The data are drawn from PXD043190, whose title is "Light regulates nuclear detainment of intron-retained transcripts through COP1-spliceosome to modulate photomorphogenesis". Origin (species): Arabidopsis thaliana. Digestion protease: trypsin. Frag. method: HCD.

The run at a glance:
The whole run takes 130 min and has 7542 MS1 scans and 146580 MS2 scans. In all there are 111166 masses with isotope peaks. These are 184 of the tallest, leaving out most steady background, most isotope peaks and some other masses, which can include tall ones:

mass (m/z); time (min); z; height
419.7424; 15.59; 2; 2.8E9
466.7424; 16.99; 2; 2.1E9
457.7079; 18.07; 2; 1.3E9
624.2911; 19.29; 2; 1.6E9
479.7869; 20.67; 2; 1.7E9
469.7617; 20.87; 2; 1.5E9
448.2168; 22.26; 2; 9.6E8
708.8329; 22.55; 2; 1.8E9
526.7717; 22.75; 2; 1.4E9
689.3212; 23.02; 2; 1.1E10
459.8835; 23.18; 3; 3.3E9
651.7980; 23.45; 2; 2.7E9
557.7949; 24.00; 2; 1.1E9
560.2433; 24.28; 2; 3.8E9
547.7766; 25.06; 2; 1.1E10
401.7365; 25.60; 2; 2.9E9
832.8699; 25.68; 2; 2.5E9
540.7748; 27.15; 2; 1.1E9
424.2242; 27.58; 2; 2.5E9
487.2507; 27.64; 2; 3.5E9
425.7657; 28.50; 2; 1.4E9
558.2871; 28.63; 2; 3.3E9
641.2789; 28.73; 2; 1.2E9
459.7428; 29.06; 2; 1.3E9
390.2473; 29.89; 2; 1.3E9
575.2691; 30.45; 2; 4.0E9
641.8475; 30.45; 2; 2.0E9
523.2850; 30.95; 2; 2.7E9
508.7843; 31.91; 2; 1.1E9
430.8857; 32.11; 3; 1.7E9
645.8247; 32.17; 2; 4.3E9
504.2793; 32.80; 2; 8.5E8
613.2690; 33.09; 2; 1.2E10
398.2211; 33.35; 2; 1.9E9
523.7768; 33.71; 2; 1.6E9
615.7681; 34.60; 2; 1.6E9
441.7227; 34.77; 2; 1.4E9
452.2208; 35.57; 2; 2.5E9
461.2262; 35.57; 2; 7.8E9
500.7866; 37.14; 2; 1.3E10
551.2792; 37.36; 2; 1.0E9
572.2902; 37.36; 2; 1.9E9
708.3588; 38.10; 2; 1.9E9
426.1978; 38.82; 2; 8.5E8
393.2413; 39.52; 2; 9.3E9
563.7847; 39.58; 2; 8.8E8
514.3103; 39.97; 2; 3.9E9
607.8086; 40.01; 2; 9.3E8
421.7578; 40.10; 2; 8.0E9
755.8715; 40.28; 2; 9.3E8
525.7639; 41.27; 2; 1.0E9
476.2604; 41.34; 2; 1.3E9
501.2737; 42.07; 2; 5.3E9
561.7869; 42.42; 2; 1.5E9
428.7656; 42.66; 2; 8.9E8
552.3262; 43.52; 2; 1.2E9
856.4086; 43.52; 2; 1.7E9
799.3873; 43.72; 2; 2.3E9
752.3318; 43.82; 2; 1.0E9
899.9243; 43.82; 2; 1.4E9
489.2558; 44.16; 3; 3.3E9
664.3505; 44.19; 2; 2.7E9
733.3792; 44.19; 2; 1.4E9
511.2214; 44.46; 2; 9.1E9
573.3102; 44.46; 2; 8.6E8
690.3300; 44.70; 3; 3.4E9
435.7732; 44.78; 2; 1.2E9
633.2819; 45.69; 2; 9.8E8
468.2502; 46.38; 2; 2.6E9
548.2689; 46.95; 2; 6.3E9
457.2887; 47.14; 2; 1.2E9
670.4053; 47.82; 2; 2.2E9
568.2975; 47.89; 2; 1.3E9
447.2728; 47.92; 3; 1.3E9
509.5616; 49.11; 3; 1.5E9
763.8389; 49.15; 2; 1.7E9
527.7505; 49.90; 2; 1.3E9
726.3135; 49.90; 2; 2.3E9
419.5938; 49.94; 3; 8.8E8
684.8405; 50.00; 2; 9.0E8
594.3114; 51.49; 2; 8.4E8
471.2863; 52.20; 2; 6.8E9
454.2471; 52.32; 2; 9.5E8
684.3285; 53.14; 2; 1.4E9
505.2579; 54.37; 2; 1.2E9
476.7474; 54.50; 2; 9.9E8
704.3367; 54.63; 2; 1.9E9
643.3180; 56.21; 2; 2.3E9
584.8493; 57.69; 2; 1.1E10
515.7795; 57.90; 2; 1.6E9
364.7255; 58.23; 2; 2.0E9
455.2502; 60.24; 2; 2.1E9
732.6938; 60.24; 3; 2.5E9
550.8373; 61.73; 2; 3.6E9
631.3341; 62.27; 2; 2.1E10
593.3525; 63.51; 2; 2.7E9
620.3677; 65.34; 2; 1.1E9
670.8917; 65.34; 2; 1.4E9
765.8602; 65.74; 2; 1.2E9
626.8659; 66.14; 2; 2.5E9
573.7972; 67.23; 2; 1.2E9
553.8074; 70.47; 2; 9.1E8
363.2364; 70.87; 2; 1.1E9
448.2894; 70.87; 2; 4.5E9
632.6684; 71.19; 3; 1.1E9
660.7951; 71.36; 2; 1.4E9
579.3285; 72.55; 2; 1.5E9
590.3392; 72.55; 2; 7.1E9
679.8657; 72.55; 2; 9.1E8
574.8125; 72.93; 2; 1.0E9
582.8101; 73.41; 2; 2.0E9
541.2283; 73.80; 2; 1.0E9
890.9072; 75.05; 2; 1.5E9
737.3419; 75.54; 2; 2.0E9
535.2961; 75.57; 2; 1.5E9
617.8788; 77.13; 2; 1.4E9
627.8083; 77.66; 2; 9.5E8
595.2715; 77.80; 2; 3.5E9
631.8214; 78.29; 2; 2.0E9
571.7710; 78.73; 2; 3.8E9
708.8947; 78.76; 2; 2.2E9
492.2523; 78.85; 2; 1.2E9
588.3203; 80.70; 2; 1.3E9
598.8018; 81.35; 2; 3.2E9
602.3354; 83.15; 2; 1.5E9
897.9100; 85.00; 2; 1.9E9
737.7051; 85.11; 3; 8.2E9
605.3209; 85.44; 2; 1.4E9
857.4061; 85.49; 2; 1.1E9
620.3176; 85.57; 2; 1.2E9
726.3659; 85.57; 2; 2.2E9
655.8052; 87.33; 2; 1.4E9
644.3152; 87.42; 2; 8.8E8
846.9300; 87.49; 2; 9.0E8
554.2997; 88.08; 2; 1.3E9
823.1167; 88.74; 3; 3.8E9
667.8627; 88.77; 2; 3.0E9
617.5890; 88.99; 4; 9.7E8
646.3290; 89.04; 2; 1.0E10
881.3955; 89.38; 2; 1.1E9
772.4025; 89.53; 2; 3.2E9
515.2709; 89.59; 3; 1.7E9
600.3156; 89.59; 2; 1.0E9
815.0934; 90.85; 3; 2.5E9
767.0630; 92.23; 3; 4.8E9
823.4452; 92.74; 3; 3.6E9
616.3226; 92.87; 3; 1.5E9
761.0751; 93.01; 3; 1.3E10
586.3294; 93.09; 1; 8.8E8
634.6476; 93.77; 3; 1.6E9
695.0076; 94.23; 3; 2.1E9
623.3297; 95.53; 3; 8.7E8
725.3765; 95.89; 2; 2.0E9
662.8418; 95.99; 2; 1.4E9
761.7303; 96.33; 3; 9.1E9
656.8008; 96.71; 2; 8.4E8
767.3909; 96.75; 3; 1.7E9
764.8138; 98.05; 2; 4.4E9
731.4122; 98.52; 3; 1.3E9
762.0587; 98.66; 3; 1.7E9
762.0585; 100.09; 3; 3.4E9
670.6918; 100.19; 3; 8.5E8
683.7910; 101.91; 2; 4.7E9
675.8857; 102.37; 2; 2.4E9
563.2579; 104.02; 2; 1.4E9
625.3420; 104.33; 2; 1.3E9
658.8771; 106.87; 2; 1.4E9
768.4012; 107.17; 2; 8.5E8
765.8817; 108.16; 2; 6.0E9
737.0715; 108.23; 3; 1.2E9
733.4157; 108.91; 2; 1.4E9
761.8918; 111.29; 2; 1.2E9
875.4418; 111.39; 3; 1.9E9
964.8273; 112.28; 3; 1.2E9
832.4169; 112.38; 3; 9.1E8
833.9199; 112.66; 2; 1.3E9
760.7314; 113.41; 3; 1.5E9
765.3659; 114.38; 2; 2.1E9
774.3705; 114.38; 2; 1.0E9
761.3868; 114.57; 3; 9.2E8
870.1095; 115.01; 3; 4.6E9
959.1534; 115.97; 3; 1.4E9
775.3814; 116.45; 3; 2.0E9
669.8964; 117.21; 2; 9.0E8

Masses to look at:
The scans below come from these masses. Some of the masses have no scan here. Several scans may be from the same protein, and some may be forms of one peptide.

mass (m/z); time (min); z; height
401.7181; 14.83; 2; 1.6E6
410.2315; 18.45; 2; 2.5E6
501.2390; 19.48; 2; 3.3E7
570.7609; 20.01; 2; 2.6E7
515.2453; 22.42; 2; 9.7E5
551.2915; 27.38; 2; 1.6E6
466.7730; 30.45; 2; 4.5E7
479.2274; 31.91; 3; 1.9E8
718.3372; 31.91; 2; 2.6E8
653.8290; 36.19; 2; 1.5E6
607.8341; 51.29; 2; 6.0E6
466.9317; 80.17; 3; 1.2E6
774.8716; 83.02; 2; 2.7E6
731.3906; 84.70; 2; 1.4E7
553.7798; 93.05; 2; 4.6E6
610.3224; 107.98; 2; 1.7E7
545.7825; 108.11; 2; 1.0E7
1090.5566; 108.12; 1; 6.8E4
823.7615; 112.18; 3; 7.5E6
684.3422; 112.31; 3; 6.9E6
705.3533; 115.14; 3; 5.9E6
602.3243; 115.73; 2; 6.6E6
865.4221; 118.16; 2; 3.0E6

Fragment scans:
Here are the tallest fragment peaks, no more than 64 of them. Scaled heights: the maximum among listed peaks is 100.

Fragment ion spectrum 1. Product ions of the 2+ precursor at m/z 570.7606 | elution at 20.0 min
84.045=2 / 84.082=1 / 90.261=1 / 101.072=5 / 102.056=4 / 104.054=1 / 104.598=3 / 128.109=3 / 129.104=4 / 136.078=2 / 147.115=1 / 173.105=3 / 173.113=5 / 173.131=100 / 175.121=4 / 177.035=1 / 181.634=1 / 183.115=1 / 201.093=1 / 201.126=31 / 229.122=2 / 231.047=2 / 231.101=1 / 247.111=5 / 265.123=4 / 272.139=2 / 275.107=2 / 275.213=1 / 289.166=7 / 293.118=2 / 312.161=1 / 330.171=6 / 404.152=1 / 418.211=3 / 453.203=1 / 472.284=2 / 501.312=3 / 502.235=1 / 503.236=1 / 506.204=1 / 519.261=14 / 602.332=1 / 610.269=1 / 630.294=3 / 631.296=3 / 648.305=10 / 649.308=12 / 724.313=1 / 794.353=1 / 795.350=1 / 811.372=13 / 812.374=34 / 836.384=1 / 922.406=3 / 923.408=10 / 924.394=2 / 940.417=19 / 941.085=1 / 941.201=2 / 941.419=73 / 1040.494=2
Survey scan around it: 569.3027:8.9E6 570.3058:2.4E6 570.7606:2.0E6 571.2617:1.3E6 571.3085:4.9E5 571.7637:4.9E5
What it could be: {"TVEYETENR": 0.99}
What each peak is:
175.121 y1
289.166 y2
418.211 y3
519.261 y4
648.305 y5
811.372 y6
940.417 y7
201.126 b2
330.171 b3
272.139 y2-17
502.235 y4-17
630.294 y5-18
922.406 y7-18
183.115 b2-18
312.161 b3-18
173.131 a2
229.122 VE internal
231.101 ET internal
265.123 EY-28 internal
275.107 EY-18 internal
293.118 EY internal
84.045 E-18 immonium
102.056 E immonium
136.078 Y immonium

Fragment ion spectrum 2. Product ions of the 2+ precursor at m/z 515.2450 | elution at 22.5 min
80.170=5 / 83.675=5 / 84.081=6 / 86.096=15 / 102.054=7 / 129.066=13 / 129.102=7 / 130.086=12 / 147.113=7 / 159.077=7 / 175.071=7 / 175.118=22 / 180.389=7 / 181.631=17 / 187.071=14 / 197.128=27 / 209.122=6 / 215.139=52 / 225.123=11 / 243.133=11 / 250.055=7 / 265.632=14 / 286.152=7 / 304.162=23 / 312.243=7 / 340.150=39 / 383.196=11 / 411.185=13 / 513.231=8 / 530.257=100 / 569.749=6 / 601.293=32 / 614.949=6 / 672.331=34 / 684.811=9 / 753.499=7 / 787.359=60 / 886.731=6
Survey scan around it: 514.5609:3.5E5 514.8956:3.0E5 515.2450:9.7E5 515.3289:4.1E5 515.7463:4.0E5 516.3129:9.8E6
What it could be: {"EIDAAPEER": 0.99}
What each peak is:
175.118 y1
304.162 y2
530.257 y4
265.632 y4^2
601.293 y5
672.331 y6
787.359 y7
243.133 b2
286.152 y2-18
513.231 y4-17
225.123 b2-18
340.150 b3-18
411.185 b4-18
102.054 a1
215.139 a2
159.077 DA-28 internal
187.071 DA internal
86.096 L/I immonium

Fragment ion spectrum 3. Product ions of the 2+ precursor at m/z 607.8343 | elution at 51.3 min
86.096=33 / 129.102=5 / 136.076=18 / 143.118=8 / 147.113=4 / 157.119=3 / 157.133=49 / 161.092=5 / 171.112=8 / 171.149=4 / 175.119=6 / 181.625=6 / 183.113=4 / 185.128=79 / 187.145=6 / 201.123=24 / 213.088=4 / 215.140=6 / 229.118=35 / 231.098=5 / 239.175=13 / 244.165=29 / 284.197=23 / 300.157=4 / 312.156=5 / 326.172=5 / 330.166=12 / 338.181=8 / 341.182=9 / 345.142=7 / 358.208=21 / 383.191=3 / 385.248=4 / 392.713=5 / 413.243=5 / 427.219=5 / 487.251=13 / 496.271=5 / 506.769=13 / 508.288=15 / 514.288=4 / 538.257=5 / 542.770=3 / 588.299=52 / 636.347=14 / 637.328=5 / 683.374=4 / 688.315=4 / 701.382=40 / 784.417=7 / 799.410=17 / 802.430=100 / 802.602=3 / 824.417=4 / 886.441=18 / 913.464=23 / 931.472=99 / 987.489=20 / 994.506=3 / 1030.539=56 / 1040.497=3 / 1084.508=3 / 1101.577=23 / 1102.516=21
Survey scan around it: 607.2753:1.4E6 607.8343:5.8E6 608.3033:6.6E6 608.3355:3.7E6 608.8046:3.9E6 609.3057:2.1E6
What it could be: {"LAVETLTENPK": 0.99}
What each peak is:
147.113 y1
244.165 y2
358.208 y3
487.251 y4
588.299 y5
701.382 y6
802.430 y7
931.472 y8
1030.539 y9
1101.577 y10
185.128 b2
284.197 b3
413.243 b4
514.288 b5
129.102 y1-18
341.182 y3-17
683.374 y6-18
784.417 y7-18
392.713 y7-18^2
913.464 y8-18
506.769 y9-18^2
157.133 a2
143.118 AV-28 internal
171.112 AV internal
187.145 TL-28 internal
201.123 VE-28 internal
213.088 ET-18 internal
215.140 TL internal
229.118 VE internal
231.098 ET internal
300.157 AVE internal
312.156 VET-18 internal
330.166 VET internal
345.142 TEN internal
86.096 L/I immonium

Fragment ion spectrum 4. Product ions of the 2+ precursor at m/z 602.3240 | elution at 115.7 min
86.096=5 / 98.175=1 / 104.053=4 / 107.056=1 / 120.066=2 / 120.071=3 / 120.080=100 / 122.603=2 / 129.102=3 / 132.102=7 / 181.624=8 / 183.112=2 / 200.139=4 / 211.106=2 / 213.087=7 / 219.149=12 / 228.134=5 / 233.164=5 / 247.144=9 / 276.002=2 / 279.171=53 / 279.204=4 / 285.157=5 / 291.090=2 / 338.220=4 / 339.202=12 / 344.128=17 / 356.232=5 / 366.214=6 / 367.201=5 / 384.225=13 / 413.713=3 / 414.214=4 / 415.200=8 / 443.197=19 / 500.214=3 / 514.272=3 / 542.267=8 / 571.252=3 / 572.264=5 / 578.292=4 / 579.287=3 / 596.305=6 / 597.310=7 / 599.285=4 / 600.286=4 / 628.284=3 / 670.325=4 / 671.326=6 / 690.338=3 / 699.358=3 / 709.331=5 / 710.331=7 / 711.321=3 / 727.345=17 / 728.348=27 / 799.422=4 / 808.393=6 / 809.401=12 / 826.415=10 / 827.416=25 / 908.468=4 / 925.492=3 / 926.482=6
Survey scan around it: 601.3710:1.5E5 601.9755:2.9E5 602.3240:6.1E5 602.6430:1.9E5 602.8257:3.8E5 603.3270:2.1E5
What it could be: {"QVGVPDMVVFL": 0.99}
What each peak is:
132.102 y1
279.171 y2
228.134 b2
285.157 b3
384.225 b4
596.305 b6
727.345 b7
826.415 b8
925.492 b9
211.106 b2-17
366.214 b4-18
367.201 b4-17
578.292 b6-18
709.331 b7-18
200.139 a2
356.232 a4
213.087 PD internal
219.149 VF-28 internal
247.144 VF internal
344.128 PDM internal
443.197 VPDM internal
542.267 PDMVV internal
86.096 L/I immonium
104.053 M immonium
120.080 F immonium

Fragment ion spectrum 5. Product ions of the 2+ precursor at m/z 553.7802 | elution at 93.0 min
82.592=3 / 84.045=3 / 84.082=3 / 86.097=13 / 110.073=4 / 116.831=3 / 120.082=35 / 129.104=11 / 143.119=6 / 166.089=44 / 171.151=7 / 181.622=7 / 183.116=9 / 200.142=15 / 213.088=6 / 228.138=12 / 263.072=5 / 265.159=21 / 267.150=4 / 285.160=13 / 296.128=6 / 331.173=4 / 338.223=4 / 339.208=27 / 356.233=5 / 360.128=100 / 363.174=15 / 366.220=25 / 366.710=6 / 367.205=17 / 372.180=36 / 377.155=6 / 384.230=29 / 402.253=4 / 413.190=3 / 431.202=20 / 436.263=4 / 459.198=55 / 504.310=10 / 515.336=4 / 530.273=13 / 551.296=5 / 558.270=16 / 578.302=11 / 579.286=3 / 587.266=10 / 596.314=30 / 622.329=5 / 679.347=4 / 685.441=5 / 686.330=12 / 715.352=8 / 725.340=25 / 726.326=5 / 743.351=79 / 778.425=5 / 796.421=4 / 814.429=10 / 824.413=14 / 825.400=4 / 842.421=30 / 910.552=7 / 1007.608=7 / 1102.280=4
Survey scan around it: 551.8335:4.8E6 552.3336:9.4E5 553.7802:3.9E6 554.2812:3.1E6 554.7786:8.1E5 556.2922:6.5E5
Against scan 4, this peptide measures about 97.09 Da lighter. Shared peaks include scan 4's b2, b3, b4 and b6.
What it could be: {"QVGVPDM(ox)VVF": 0.99}
What each peak is:
166.089 y1
265.159 y2
228.138 b2
285.160 b3
384.230 b4
596.314 b6
743.351 b7
842.421 b8
267.150 b3-18
366.220 b4-18
367.205 b4-17
578.302 b6-18
579.286 b6-17
679.347 b7-64
725.340 b7-18
726.326 b7-17
778.425 b8-64
824.413 b8-18
825.400 b8-17
200.142 a2
356.233 a4
715.352 a7
814.429 a8
213.088 PD internal
263.072 DM(ox) internal
360.128 PDM(ox) internal
459.198 VPDM(ox) internal
558.270 PDM(ox)VV internal
84.045 Q-17 immonium
120.082 F immonium

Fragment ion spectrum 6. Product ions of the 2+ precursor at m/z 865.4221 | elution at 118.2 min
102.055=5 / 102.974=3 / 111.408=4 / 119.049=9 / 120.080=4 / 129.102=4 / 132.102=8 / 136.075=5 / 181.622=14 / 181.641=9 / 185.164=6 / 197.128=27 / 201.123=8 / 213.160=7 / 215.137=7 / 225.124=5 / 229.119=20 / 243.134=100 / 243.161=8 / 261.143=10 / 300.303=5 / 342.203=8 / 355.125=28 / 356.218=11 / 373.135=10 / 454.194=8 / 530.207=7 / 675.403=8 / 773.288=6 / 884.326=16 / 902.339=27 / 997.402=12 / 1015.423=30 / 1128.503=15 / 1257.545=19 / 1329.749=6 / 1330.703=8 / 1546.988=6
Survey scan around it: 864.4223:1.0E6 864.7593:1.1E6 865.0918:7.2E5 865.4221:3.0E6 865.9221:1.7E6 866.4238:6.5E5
What it could be: {"EDQVDDAELLELVEL": 0.99}
What each peak is:
132.102 y1
261.143 y2
373.135 b3
773.288 b7
902.339 b8
1015.423 b9
1128.503 b10
1257.545 b11
243.134 y2-18
342.203 y3-18
355.125 b3-18
454.194 b4-18
884.326 b8-18
997.402 b9-18
102.055 a1
185.164 LV-28 internal
201.123 VE-28 internal
213.160 LV internal
229.119 VE internal
356.218 ELL internal

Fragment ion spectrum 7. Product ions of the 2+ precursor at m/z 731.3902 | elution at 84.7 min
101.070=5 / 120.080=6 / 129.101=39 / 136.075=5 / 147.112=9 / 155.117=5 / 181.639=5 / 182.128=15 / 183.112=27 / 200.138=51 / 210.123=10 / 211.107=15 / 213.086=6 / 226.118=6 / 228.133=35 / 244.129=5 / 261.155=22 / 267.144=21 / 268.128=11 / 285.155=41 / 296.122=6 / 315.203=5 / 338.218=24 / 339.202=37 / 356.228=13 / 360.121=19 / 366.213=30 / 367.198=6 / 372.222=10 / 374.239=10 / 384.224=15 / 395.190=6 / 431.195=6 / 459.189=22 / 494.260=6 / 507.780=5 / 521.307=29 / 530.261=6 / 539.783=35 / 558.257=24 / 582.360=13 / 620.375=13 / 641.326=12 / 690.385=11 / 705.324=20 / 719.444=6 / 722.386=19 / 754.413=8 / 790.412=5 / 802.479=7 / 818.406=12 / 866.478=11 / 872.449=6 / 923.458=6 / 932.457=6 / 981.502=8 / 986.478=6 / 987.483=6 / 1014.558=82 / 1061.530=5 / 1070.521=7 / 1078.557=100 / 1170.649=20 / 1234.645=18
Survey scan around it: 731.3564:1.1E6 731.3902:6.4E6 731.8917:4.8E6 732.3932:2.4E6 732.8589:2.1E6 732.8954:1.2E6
Relative to scan 5, this peptide measures about 355.22 Da heavier. The peaks in common include scan 5's b2, b3 and b4. Moved by the same mass: that scan's y1 to 521.307 (y4 here), y2 to 620.375 (y5 here).
What it could be: {"QVGVPDM(ox)VVFLNK": 0.99}
What each peak is:
147.112 y1
261.155 y2
374.239 y3
521.307 y4
620.375 y5
719.444 y6
866.478 y7
981.502 y8
1078.557 y9
539.783 y9^2
1234.645 y11
228.133 b2
285.155 b3
384.224 b4
129.101 y1-18
244.129 y2-17
356.228 y3-18
802.479 y7-64
1014.558 y9-64
1061.530 y9-17
507.780 y9-64^2
1170.649 y11-64
210.123 b2-18
211.107 b2-17
267.144 b3-18
268.128 b3-17
366.213 b4-18
367.198 b4-17
923.458 b9-18
1070.521 b10-18
101.070 a1
200.138 a2
722.386 prec-18^2
213.086 PD internal
360.121 PDM(ox) internal
459.189 VPDM(ox) internal
558.257 PDM(ox)VV internal
705.324 PDM(ox)VVF internal
120.080 F immonium

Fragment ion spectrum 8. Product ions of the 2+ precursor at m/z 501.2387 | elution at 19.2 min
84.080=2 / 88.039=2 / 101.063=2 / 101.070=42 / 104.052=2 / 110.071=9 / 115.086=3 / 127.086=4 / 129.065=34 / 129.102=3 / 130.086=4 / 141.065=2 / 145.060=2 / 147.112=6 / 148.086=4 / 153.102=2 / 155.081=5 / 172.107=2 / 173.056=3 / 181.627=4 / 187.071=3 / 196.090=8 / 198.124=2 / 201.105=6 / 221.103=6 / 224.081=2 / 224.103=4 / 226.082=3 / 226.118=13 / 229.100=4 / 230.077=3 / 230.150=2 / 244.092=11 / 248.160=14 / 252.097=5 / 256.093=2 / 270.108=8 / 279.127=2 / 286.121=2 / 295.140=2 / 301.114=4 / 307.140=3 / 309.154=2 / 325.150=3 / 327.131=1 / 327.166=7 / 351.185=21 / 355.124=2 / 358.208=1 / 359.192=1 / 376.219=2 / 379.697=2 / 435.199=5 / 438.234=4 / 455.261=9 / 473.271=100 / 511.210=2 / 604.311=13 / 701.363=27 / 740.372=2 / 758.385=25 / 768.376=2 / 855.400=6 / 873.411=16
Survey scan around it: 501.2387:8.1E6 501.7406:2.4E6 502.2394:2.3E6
What it could be: {"GADGPMPQTK": 0.99}
What each peak is:
147.112 y1
248.160 y2
376.219 y3
473.271 y4
604.311 y5
701.363 y6
351.185 y6^2
758.385 y7
379.697 y7^2
873.411 y8
129.065 b2
244.092 b3
301.114 b4
129.102 y1-18
130.086 y1-17
230.150 y2-18
358.208 y3-18
359.192 y3-17
455.261 y4-18
740.372 y7-18
855.400 y8-18
226.082 b3-18
101.070 a2
127.086 GP-28 internal
145.060 DG-28 internal
155.081 GP internal
173.056 DG internal
187.071 AD internal
198.124 PQ-28 internal
201.105 PM-28 internal
226.118 PQ internal
229.100 PM internal
270.108 DGP internal
286.121 GPM internal
309.154 PQT-18 internal
327.166 PQT internal
84.080 K-17 immonium
88.039 D immonium
104.052 M immonium

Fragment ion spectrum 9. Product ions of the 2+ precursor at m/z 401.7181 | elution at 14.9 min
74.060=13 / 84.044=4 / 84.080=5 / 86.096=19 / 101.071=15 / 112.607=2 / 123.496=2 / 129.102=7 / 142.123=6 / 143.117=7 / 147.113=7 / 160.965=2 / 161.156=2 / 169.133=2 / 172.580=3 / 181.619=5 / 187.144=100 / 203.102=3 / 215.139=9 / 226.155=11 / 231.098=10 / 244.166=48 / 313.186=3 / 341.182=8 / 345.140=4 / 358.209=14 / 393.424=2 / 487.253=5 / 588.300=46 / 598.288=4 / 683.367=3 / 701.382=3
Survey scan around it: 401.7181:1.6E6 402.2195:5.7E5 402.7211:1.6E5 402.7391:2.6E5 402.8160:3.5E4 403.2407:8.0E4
Relative to scan 3, this peptide measures about 412.23 Da lighter. Shared peaks include scan 3's y1, y2, y3, y4, y5 and y6.
What it could be: {"TLTENPK": 0.99}
What each peak is:
147.113 y1
244.166 y2
358.209 y3
487.253 y4
588.300 y5
701.382 y6
215.139 b2
129.102 y1-18
226.155 y2-18
341.182 y3-17
683.367 y6-18
74.060 a1
187.144 a2
203.102 TE-28 internal
231.098 TE internal
345.140 TEN internal
84.044 E-18 immonium
84.080 K-17 immonium
86.096 L/I immonium

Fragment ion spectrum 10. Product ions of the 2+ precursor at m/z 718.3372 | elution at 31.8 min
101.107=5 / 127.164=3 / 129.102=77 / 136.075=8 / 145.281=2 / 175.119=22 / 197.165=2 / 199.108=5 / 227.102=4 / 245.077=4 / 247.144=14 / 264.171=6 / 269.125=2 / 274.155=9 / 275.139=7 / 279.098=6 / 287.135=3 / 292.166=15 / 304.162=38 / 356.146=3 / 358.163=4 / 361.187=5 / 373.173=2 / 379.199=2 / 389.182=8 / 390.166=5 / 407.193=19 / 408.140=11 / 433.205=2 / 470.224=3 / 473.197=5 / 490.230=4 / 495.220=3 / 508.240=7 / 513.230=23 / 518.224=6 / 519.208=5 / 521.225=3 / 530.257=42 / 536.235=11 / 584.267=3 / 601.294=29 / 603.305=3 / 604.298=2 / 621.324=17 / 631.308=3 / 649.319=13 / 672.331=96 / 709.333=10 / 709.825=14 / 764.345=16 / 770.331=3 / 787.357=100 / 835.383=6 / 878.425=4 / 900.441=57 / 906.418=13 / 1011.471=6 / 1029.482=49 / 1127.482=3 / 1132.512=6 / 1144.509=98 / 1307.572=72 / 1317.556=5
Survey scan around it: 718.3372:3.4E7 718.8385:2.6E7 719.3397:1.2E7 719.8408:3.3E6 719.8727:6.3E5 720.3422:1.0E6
Against scan 2, this peptide measures about 406.18 Da heavier. Recurring here: scan 2's y1, y2, y4, y5, y6 and y7. Shifted by that mass: scan 2's b2 to 649.319 (b5 here).
What it could be: {"KYDEIDAAPEER": 0.99}
What each peak is:
175.119 y1
304.162 y2
433.205 y3
530.257 y4
601.294 y5
672.331 y6
787.357 y7
900.441 y8
1029.482 y9
1144.509 y10
1307.572 y11
292.166 b2
407.193 b3
536.235 b4
649.319 b5
764.345 b6
835.383 b7
906.418 b8
1132.512 b10
287.135 y2-17
513.230 y4-17
584.267 y5-17
770.331 y7-17
1011.471 y9-18
1127.482 y10-17
274.155 b2-18
275.139 b2-17
389.182 b3-18
390.166 b3-17
518.224 b4-18
519.208 b4-17
631.308 b5-18
101.107 a1
264.171 a2
379.199 a3
508.240 a4
621.324 a5
878.425 a8
709.333 prec-18^2
709.825 prec-17^2
199.108 PE-28 internal
227.102 PE internal
245.077 DE internal
279.098 YD internal
356.146 PEE internal
358.163 DEI internal
408.140 YDE internal
521.225 YDEI internal
136.075 Y immonium

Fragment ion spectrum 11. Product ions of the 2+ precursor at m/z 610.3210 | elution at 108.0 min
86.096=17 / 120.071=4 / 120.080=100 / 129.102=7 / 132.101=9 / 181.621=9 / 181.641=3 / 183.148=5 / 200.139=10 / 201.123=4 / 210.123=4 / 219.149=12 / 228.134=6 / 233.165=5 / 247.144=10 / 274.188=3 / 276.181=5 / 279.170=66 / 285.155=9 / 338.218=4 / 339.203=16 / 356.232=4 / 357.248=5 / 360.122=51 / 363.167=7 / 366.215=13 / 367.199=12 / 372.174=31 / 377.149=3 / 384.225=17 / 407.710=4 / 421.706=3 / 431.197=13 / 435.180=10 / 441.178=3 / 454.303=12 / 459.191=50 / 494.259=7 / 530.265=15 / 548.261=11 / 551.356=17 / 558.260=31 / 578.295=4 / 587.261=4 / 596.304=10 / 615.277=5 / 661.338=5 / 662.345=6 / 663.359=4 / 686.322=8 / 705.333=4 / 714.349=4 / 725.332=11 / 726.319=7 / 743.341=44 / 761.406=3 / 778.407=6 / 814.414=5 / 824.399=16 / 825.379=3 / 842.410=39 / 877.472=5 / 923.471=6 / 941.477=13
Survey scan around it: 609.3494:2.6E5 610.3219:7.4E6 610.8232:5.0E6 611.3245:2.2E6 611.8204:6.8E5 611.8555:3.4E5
Against scan 4, the neutral mass is about 15.99 Da heavier. Shared peaks include scan 4's b2, b3, b4, b6, y1 and y2. Moved by the same mass: that scan's b7 to 743.341, b8 to 842.410, b9 to 941.477.
What it could be: {"QVGVPDM(ox)VVFL": 0.99}
What each peak is:
132.101 y1
279.170 y2
228.134 b2
285.155 b3
384.225 b4
596.304 b6
743.341 b7
842.410 b8
941.477 b9
210.123 b2-18
366.215 b4-18
367.199 b4-17
578.295 b6-18
725.332 b7-18
726.319 b7-17
778.407 b8-64
824.399 b8-18
825.379 b8-17
877.472 b9-64
923.471 b9-18
200.139 a2
356.232 a4
814.414 a8
219.149 VF-28 internal
247.144 VF internal
360.122 PDM(ox) internal
459.191 VPDM(ox) internal
558.260 PDM(ox)VV internal
705.333 PDM(ox)VVF internal
86.096 L/I immonium
120.080 F immonium

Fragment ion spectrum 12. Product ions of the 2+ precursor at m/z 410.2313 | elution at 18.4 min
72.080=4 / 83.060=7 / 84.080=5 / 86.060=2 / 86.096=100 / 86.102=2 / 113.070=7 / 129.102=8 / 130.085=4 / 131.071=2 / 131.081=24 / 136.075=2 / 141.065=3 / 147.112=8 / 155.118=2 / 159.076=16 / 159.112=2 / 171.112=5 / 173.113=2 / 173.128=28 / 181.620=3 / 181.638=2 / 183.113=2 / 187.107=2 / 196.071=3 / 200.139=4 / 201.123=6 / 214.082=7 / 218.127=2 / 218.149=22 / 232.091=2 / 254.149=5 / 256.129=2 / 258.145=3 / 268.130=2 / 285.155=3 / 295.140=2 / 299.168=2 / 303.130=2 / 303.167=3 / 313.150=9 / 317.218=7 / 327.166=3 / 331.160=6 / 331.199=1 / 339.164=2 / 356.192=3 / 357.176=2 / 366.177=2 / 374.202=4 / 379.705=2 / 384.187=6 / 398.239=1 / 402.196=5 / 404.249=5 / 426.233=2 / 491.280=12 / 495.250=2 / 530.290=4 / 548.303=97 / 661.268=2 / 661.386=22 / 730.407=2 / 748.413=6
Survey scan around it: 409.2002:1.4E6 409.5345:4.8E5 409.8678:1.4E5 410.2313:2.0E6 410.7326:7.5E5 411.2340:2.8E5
What it could be: {"ASIGSSVAK": 0.99}
What each peak is:
147.112 y1
218.149 y2
317.218 y3
404.249 y4
491.280 y5
548.303 y6
661.386 y7
331.199 y7^2
748.413 y8
159.076 b2
129.102 y1-18
130.085 y1-17
200.139 y2-18
201.123 y2-17
530.290 y6-18
730.407 y8-18
141.065 b2-18
254.149 b3-18
131.081 a2
159.112 SV-28 internal
171.112 IG internal
187.107 SV internal
214.082 GSS-18 internal
232.091 GSS internal
258.145 SIG internal
331.160 GSSV internal
72.080 V immonium
84.080 K-17 immonium
86.096 L/I immonium

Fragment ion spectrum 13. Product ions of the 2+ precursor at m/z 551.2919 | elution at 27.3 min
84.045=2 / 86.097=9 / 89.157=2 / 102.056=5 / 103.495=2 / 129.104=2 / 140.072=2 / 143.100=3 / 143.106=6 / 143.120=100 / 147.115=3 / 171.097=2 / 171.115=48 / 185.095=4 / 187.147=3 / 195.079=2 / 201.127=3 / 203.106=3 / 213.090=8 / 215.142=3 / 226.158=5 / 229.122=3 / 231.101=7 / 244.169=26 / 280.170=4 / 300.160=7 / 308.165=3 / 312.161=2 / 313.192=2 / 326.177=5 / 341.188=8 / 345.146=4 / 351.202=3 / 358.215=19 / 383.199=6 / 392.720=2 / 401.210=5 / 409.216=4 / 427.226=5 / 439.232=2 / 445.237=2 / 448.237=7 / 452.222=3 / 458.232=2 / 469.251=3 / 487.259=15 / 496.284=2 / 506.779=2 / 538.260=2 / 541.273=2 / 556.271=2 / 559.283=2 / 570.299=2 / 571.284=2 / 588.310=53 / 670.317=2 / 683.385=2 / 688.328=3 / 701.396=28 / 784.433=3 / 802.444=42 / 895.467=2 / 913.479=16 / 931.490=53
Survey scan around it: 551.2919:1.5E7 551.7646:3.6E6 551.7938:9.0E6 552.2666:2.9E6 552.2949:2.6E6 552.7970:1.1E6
Compared with scan 3, this peptide measures about 113.08 Da lighter. Shared peaks include that scan's y1, y2, y3, y4, y5, y6, y7 and y8. Shifted by that mass: scan 3's b3 to 171.115 (b2 here), b4 to 300.160 (b3 here), b5 to 401.210 (b4 here).
What it could be: {"AVETLTENPK": 0.99}
What each peak is:
147.115 y1
244.169 y2
358.215 y3
487.259 y4
588.310 y5
701.396 y6
351.202 y6^2
802.444 y7
931.490 y8
171.115 b2
300.160 b3
401.210 b4
129.104 y1-18
226.158 y2-18
341.188 y3-17
469.251 y4-18
570.299 y5-18
571.284 y5-17
683.385 y6-18
784.433 y7-18
392.720 y7-18^2
913.479 y8-18
506.779 y9-18^2
383.199 b4-18
496.284 b5-18
143.120 a2
187.147 TL-28 internal
201.127 VE-28 internal
203.106 ET-28 internal
213.090 ET-18 internal
215.142 TL internal
229.122 VE internal
231.101 ET internal
345.146 TEN internal
445.237 ETLT internal
458.232 LTEN internal
84.045 E-18 immonium
86.097 L/I immonium
102.056 E immonium

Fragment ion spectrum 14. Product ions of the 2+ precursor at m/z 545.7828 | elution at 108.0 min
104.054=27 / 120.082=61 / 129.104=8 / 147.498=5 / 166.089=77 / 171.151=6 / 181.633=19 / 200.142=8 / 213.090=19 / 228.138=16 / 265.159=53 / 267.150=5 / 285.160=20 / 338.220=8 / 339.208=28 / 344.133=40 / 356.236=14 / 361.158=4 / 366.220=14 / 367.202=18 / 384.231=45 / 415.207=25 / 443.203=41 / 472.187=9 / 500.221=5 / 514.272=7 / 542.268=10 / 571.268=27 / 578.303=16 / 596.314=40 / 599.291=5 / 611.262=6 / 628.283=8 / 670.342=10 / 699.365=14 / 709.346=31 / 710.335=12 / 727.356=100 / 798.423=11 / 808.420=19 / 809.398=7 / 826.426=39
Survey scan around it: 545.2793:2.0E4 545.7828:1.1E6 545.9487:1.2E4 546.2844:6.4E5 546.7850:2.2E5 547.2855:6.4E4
Compared with scan 5, the neutral mass is about 15.99 Da lighter. The peaks in common include scan 5's b2, b3, b4, b6, y1 and y2. Shifted by that mass: scan 5's b7 to 727.356, b8 to 826.426.
What it could be: {"QVGVPDMVVF": 0.99}
What each peak is:
166.089 y1
265.159 y2
228.138 b2
285.160 b3
384.231 b4
596.314 b6
727.356 b7
826.426 b8
267.150 b3-18
366.220 b4-18
367.202 b4-17
578.303 b6-18
709.346 b7-18
710.335 b7-17
808.420 b8-18
809.398 b8-17
200.142 a2
356.236 a4
699.365 a7
213.090 PD internal
344.133 PDM internal
443.203 VPDM internal
104.054 M immonium
120.082 F immonium

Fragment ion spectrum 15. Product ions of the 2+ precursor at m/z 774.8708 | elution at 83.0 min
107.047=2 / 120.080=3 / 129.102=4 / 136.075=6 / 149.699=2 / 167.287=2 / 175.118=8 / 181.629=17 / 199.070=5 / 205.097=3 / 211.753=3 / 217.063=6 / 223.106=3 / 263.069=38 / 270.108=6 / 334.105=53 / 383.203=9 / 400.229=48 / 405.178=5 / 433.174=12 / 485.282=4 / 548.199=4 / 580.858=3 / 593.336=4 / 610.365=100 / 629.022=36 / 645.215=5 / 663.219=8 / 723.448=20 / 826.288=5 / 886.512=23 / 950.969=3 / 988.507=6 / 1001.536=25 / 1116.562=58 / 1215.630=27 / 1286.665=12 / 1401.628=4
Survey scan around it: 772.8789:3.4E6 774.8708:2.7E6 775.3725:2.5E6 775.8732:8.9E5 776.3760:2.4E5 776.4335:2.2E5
What it could be: {"M(ox)DAVDDYIPIPQR": 0.99}
What each peak is:
175.118 y1
400.229 y3
610.365 y5
723.448 y6
886.512 y7
1001.536 y8
1116.562 y9
1215.630 y10
1286.665 y11
263.069 b2
334.105 b3
433.174 b4
548.199 b5
663.219 b6
826.288 b7
383.203 y3-17
593.336 y5-17
199.070 b2-64
270.108 b3-64
645.215 b6-18
405.178 a4
136.075 Y immonium

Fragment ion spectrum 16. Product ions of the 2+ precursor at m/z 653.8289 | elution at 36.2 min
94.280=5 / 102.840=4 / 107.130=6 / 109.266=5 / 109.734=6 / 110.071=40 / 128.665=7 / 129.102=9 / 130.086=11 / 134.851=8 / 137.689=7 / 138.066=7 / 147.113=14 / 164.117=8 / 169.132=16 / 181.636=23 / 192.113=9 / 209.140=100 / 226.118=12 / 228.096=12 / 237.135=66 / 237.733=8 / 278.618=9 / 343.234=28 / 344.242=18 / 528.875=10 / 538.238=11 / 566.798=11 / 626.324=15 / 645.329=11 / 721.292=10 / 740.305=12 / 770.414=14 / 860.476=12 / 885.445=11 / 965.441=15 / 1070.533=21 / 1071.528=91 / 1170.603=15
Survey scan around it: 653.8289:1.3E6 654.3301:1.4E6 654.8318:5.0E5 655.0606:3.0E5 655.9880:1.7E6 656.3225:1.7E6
What it could be: {"HVWDNSPQPVK": 0.90}
What each peak is:
147.113 y1
343.234 y3
1070.533 y9
237.135 b2
538.238 b4
129.102 y1-18
130.086 y1-17
209.140 a2
226.118 PQ internal
110.071 H immonium

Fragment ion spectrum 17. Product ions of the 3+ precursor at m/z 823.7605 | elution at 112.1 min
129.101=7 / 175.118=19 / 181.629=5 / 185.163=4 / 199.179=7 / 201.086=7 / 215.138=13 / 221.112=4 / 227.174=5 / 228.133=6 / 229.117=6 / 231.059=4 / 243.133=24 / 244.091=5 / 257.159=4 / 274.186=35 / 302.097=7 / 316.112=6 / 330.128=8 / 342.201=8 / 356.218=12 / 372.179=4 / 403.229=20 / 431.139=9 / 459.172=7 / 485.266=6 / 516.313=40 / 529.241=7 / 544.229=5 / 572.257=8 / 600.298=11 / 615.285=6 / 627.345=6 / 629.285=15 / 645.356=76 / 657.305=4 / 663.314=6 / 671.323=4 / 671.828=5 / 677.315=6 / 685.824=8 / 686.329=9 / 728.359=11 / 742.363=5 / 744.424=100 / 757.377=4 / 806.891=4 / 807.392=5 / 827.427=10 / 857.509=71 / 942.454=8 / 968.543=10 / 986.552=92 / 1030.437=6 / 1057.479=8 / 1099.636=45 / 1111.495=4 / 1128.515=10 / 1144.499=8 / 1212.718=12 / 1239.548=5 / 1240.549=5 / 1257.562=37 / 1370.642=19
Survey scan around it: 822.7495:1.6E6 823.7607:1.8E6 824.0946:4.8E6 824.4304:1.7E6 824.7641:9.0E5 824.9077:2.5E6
What it could be: {"LNKEDQVDDAELLELVELEVR": 0.99}
What each peak is:
175.118 y1
274.186 y2
403.229 y3
516.313 y4
645.356 y5
744.424 y6
857.509 y7
986.552 y8
1099.636 y9
1212.718 y10
228.133 b2
485.266 b4
600.298 b5
728.359 b6
827.427 b7
942.454 b8
1057.479 b9
529.241 b9^2
1128.515 b10
1257.562 b11
629.285 b11^2
1370.642 b12
685.824 b12^2
742.363 b13^2
806.891 b14^2
257.159 y2-17
627.345 y5-18
968.543 y8-18
1111.495 b10-17
1239.548 b11-18
677.315 b12-17^2
199.179 LL-28 internal
201.086 AE internal
215.138 EL-28 internal
227.174 LL internal
229.117 VE internal
231.059 DD internal
243.133 EL internal
244.091 DQ internal
302.097 DDA internal
316.112 DAE internal
330.128 VDD internal
342.201 ELV internal
356.218 ELL internal
372.179 ELE internal
431.139 DDAE internal
686.329 b12^2 M+1
807.392 b14^2 M+1
1240.549 b11-18 M+1

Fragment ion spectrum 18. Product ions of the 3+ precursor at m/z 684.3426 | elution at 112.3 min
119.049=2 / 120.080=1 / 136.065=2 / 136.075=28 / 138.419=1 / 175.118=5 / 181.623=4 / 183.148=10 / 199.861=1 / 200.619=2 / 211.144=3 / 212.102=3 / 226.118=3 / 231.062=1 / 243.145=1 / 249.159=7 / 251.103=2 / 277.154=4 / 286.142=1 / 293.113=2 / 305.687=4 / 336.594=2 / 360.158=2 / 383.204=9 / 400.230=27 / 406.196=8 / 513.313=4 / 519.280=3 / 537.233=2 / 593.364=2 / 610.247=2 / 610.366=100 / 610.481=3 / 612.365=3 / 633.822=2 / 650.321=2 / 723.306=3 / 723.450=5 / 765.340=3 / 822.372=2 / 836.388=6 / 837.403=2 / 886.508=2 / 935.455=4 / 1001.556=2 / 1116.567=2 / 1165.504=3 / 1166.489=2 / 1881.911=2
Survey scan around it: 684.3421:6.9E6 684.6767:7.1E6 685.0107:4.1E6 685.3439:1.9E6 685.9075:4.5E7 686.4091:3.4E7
Against scan 15, the neutral mass is about 502.28 Da heavier. The peaks in common include that scan's y1, y3, y5, y6, y7 and y9. Moved by the same mass: scan 15's b2 to 765.340 (b6 here), b3 to 836.388 (b7 here), b4 to 935.455 (b8 here), b6 to 1165.504 (b10 here).
What it could be: {"IYELMDAVDDYIPIPQR": 0.99}
What each peak is:
175.118 y1
400.230 y3
200.619 y3^2
513.313 y4
610.366 y5
305.687 y5^2
723.450 y6
886.508 y7
1116.567 y9
277.154 b2
406.196 b3
519.280 b4
650.321 b5
765.340 b6
836.388 b7
935.455 b8
1165.504 b10
383.204 y3-17
249.159 a2
183.148 IP-28 internal
211.144 IP internal
226.118 PQ internal
231.062 DD internal
293.113 YE internal
360.158 LMD internal
537.233 YELM internal
136.075 Y immonium

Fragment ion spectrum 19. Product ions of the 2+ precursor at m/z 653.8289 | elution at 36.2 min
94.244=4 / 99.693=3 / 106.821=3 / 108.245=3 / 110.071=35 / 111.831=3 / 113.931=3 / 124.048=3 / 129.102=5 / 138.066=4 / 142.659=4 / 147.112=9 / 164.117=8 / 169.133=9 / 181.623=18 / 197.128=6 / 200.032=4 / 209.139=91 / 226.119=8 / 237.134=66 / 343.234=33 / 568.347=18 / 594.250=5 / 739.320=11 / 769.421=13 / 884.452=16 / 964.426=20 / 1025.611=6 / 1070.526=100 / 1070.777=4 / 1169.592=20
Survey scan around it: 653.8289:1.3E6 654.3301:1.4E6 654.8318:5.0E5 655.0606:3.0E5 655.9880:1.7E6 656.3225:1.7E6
The same precursor as scan 16 and at about the same time. Shared peaks include scan 16's b2, y1, y3 and y9.
What it could be: {"HVWDNSPQPVK": 0.99}
What each peak is:
147.112 y1
343.234 y3
568.347 y5
769.421 y7
884.452 y8
1070.526 y9
1169.592 y10
237.134 b2
739.320 b6
964.426 b8
129.102 y1-18
209.139 a2
169.133 PV-28 internal
197.128 PV internal
226.119 PQ internal
110.071 H immonium

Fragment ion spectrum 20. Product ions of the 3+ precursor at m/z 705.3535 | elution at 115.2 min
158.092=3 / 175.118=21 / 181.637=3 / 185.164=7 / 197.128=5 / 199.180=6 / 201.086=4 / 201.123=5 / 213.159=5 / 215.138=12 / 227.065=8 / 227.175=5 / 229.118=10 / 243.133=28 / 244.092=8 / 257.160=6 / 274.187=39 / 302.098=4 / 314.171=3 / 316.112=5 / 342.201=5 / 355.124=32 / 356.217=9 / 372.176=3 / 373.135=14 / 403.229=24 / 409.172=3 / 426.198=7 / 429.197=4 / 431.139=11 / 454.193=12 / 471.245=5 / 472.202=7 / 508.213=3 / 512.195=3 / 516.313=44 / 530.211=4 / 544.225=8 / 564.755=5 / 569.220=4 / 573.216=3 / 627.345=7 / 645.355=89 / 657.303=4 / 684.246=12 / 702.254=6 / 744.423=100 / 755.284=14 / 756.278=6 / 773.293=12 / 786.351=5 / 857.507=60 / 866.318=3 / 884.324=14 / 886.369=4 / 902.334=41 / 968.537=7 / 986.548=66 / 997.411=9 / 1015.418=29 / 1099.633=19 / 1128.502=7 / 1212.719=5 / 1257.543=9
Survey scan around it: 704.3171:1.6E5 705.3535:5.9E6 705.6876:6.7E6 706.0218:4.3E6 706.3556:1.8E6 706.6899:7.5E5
Relative to scan 17, this peptide measures about 355.22 Da lighter. Shared peaks include that scan's y3, y4, y5, y6, y7, y8, y9 and y10. Moved by the same mass: scan 17's b6 to 373.135 (b3 here), b7 to 472.202 (b4 here), b9 to 702.254 (b6 here), b10 to 773.293 (b7 here), b11 to 902.334 (b8 here).
What it could be: {"EDQVDDAELLELVELEVR": 0.99}
What each peak is:
175.118 y1
274.187 y2
403.229 y3
516.313 y4
645.355 y5
744.423 y6
857.507 y7
986.548 y8
1099.633 y9
1212.719 y10
373.135 b3
472.202 b4
702.254 b6
773.293 b7
902.334 b8
1015.418 b9
1128.502 b10
1257.543 b11
158.092 y1-17
257.160 y2-17
627.345 y5-18
968.537 y8-18
227.065 b2-18
355.124 b3-18
454.193 b4-18
569.220 b5-18
684.246 b6-18
755.284 b7-18
884.324 b8-18
997.411 b9-18
185.164 LV-28 internal
199.180 LL-28 internal
201.086 AE internal
201.123 VE-28 internal
213.159 LV internal
215.138 EL-28 internal
227.175 LL internal
229.118 VE internal
243.133 EL internal
244.092 DQ internal
302.098 DDA internal
314.171 AEL internal
316.112 DAE internal
342.201 ELV internal
356.217 ELL internal
372.176 ELE internal
429.197 DAEL internal
431.139 DDAE internal
471.245 ELVE internal

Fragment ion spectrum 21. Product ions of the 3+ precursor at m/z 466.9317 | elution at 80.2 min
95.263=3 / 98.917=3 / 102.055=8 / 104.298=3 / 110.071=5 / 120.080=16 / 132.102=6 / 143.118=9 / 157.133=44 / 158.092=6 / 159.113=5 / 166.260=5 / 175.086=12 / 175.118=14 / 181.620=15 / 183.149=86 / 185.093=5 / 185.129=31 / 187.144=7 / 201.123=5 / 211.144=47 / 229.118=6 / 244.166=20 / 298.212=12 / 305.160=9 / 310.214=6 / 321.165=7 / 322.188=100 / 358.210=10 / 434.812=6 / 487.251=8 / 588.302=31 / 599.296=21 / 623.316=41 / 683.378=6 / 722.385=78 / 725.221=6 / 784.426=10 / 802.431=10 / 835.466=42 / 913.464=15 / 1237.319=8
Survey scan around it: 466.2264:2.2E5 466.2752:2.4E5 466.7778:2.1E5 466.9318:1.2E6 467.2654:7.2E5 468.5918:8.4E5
Against scan 3, the neutral mass is about 184.12 Da heavier. Recurring here: that scan's y2, y3, y4, y5 and y7.
What it could be: {"ALLAVETLTENPK": 0.99}
What each peak is:
244.166 y2
358.210 y3
487.251 y4
588.302 y5
802.431 y7
185.129 b2
298.212 b3
683.378 y6-18
784.426 y7-18
913.464 y8-18
157.133 a2
102.055 E immonium

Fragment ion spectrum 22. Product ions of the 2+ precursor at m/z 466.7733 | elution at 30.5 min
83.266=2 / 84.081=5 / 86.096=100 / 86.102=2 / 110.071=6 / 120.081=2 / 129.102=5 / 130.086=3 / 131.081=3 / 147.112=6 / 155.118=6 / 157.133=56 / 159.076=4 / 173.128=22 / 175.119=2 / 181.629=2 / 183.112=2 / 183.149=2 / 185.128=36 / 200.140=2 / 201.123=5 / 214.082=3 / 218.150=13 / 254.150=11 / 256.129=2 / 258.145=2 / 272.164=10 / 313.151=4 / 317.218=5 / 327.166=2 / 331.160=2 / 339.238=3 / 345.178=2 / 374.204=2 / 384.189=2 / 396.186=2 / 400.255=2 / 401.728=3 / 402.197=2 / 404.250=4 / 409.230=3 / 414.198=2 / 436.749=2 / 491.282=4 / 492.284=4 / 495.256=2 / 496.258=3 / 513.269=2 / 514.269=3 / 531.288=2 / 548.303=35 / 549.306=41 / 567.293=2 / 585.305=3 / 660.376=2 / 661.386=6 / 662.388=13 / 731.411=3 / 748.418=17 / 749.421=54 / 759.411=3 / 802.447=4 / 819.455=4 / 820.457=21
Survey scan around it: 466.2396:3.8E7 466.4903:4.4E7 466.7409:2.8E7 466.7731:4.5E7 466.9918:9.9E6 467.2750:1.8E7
Relative to scan 12, the neutral mass is about 113.08 Da heavier. Shared peaks include scan 12's y1, y2, y3, y4, y5, y6, y7 and y8. Moved by the same mass: scan 12's b2 to 272.164 (b3 here).
What it could be: {"LASIGSSVAK": 0.99}
What each peak is:
147.112 y1
218.150 y2
317.218 y3
404.250 y4
491.282 y5
548.303 y6
661.386 y7
748.418 y8
819.455 y9
185.128 b2
272.164 b3
129.102 y1-18
130.086 y1-17
200.140 y2-18
201.123 y2-17
254.150 b3-18
157.133 a2
131.081 AS-28 internal
159.076 AS internal
258.145 SIG internal
331.160 GSSV internal
345.178 SIGS internal
84.081 K-17 immonium
86.096 L/I immonium

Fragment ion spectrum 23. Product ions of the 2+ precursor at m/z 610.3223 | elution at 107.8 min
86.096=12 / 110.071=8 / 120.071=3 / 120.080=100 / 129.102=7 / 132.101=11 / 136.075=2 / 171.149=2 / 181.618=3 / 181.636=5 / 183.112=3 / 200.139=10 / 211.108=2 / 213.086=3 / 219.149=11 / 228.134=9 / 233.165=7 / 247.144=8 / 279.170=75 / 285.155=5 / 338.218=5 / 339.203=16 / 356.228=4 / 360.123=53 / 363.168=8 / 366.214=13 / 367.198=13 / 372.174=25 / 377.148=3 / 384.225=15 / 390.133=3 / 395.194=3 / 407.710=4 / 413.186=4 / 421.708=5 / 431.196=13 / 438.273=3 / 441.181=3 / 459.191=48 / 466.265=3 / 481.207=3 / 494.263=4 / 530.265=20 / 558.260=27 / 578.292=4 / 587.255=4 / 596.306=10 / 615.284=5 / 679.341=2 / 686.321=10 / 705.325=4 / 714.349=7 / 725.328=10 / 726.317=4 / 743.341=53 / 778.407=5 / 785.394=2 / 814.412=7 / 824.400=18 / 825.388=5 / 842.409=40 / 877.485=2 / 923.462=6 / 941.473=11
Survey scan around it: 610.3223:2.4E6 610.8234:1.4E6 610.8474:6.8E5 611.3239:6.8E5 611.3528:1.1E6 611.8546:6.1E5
Same precursor as scan 11 and at about the same time. Shared peaks include that scan's b3, b4, b6, b7, b8, b9, y1 and y2.
What it could be: {"QVGVPDM(ox)VVFL": 0.99}
What each peak is:
132.101 y1
279.170 y2
228.134 b2
285.155 b3
384.225 b4
596.306 b6
743.341 b7
842.409 b8
941.473 b9
211.108 b2-17
366.214 b4-18
367.198 b4-17
578.292 b6-18
679.341 b7-64
725.328 b7-18
726.317 b7-17
778.407 b8-64
824.400 b8-18
825.388 b8-17
923.462 b9-18
200.139 a2
356.228 a4
814.412 a8
213.086 PD internal
219.149 VF-28 internal
247.144 VF internal
360.123 PDM(ox) internal
459.191 VPDM(ox) internal
558.260 PDM(ox)VV internal
705.325 PDM(ox)VVF internal
86.096 L/I immonium
120.080 F immonium

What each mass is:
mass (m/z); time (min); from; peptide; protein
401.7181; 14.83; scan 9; TLTENPK; TUFA
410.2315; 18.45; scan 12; ASIGSSVAK; TUFA
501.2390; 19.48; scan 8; GADGPMPQTK; TUFA
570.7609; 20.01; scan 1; TVEYETENR; TUFA
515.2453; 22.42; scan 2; EIDAAPEER; TUFA
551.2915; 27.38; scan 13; AVETLTENPK; TUFA
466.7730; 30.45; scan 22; LASIGSSVAK; TUFA
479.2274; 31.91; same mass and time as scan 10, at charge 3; KYDEIDAAPEER; TUFA
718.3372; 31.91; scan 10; KYDEIDAAPEER; TUFA
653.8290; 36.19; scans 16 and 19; HVWDNSPQPVK; hypothetical protein (A0A7G2DWJ7)
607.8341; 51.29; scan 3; LAVETLTENPK; TUFA
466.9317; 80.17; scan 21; ALLAVETLTENPK; TUFA
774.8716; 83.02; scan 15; M(ox)DAVDDYIPIPQR; TUFA
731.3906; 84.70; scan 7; QVGVPDM(ox)VVFLNK; TUFA
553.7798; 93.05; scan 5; QVGVPDM(ox)VVF; TUFA
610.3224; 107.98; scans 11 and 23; QVGVPDM(ox)VVFL; TUFA
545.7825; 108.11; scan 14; QVGVPDMVVF; TUFA
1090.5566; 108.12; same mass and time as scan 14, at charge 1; QVGVPDMVVF; TUFA
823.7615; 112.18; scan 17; LNKEDQVDDAELLELVELEVR; TUFA
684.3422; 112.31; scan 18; IYELMDAVDDYIPIPQR; TUFA
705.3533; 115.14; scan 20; EDQVDDAELLELVELEVR; TUFA
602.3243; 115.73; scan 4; QVGVPDMVVFL; TUFA
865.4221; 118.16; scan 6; EDQVDDAELLELVEL; TUFA

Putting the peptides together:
- Scans 1, 2, 3, 4, 5, 6, 7, 8, 9, 10, 11, 12, 13, 14, 15, 17, 18, 20, 21, 22 and 23: 18 peptides of Elongation factor Tu, chloroplastic (TUFA, P17745). These scans cover residues 103-124, 134-142, 175-184, 192-222, 242-254 and 266-282 of its 476 residues.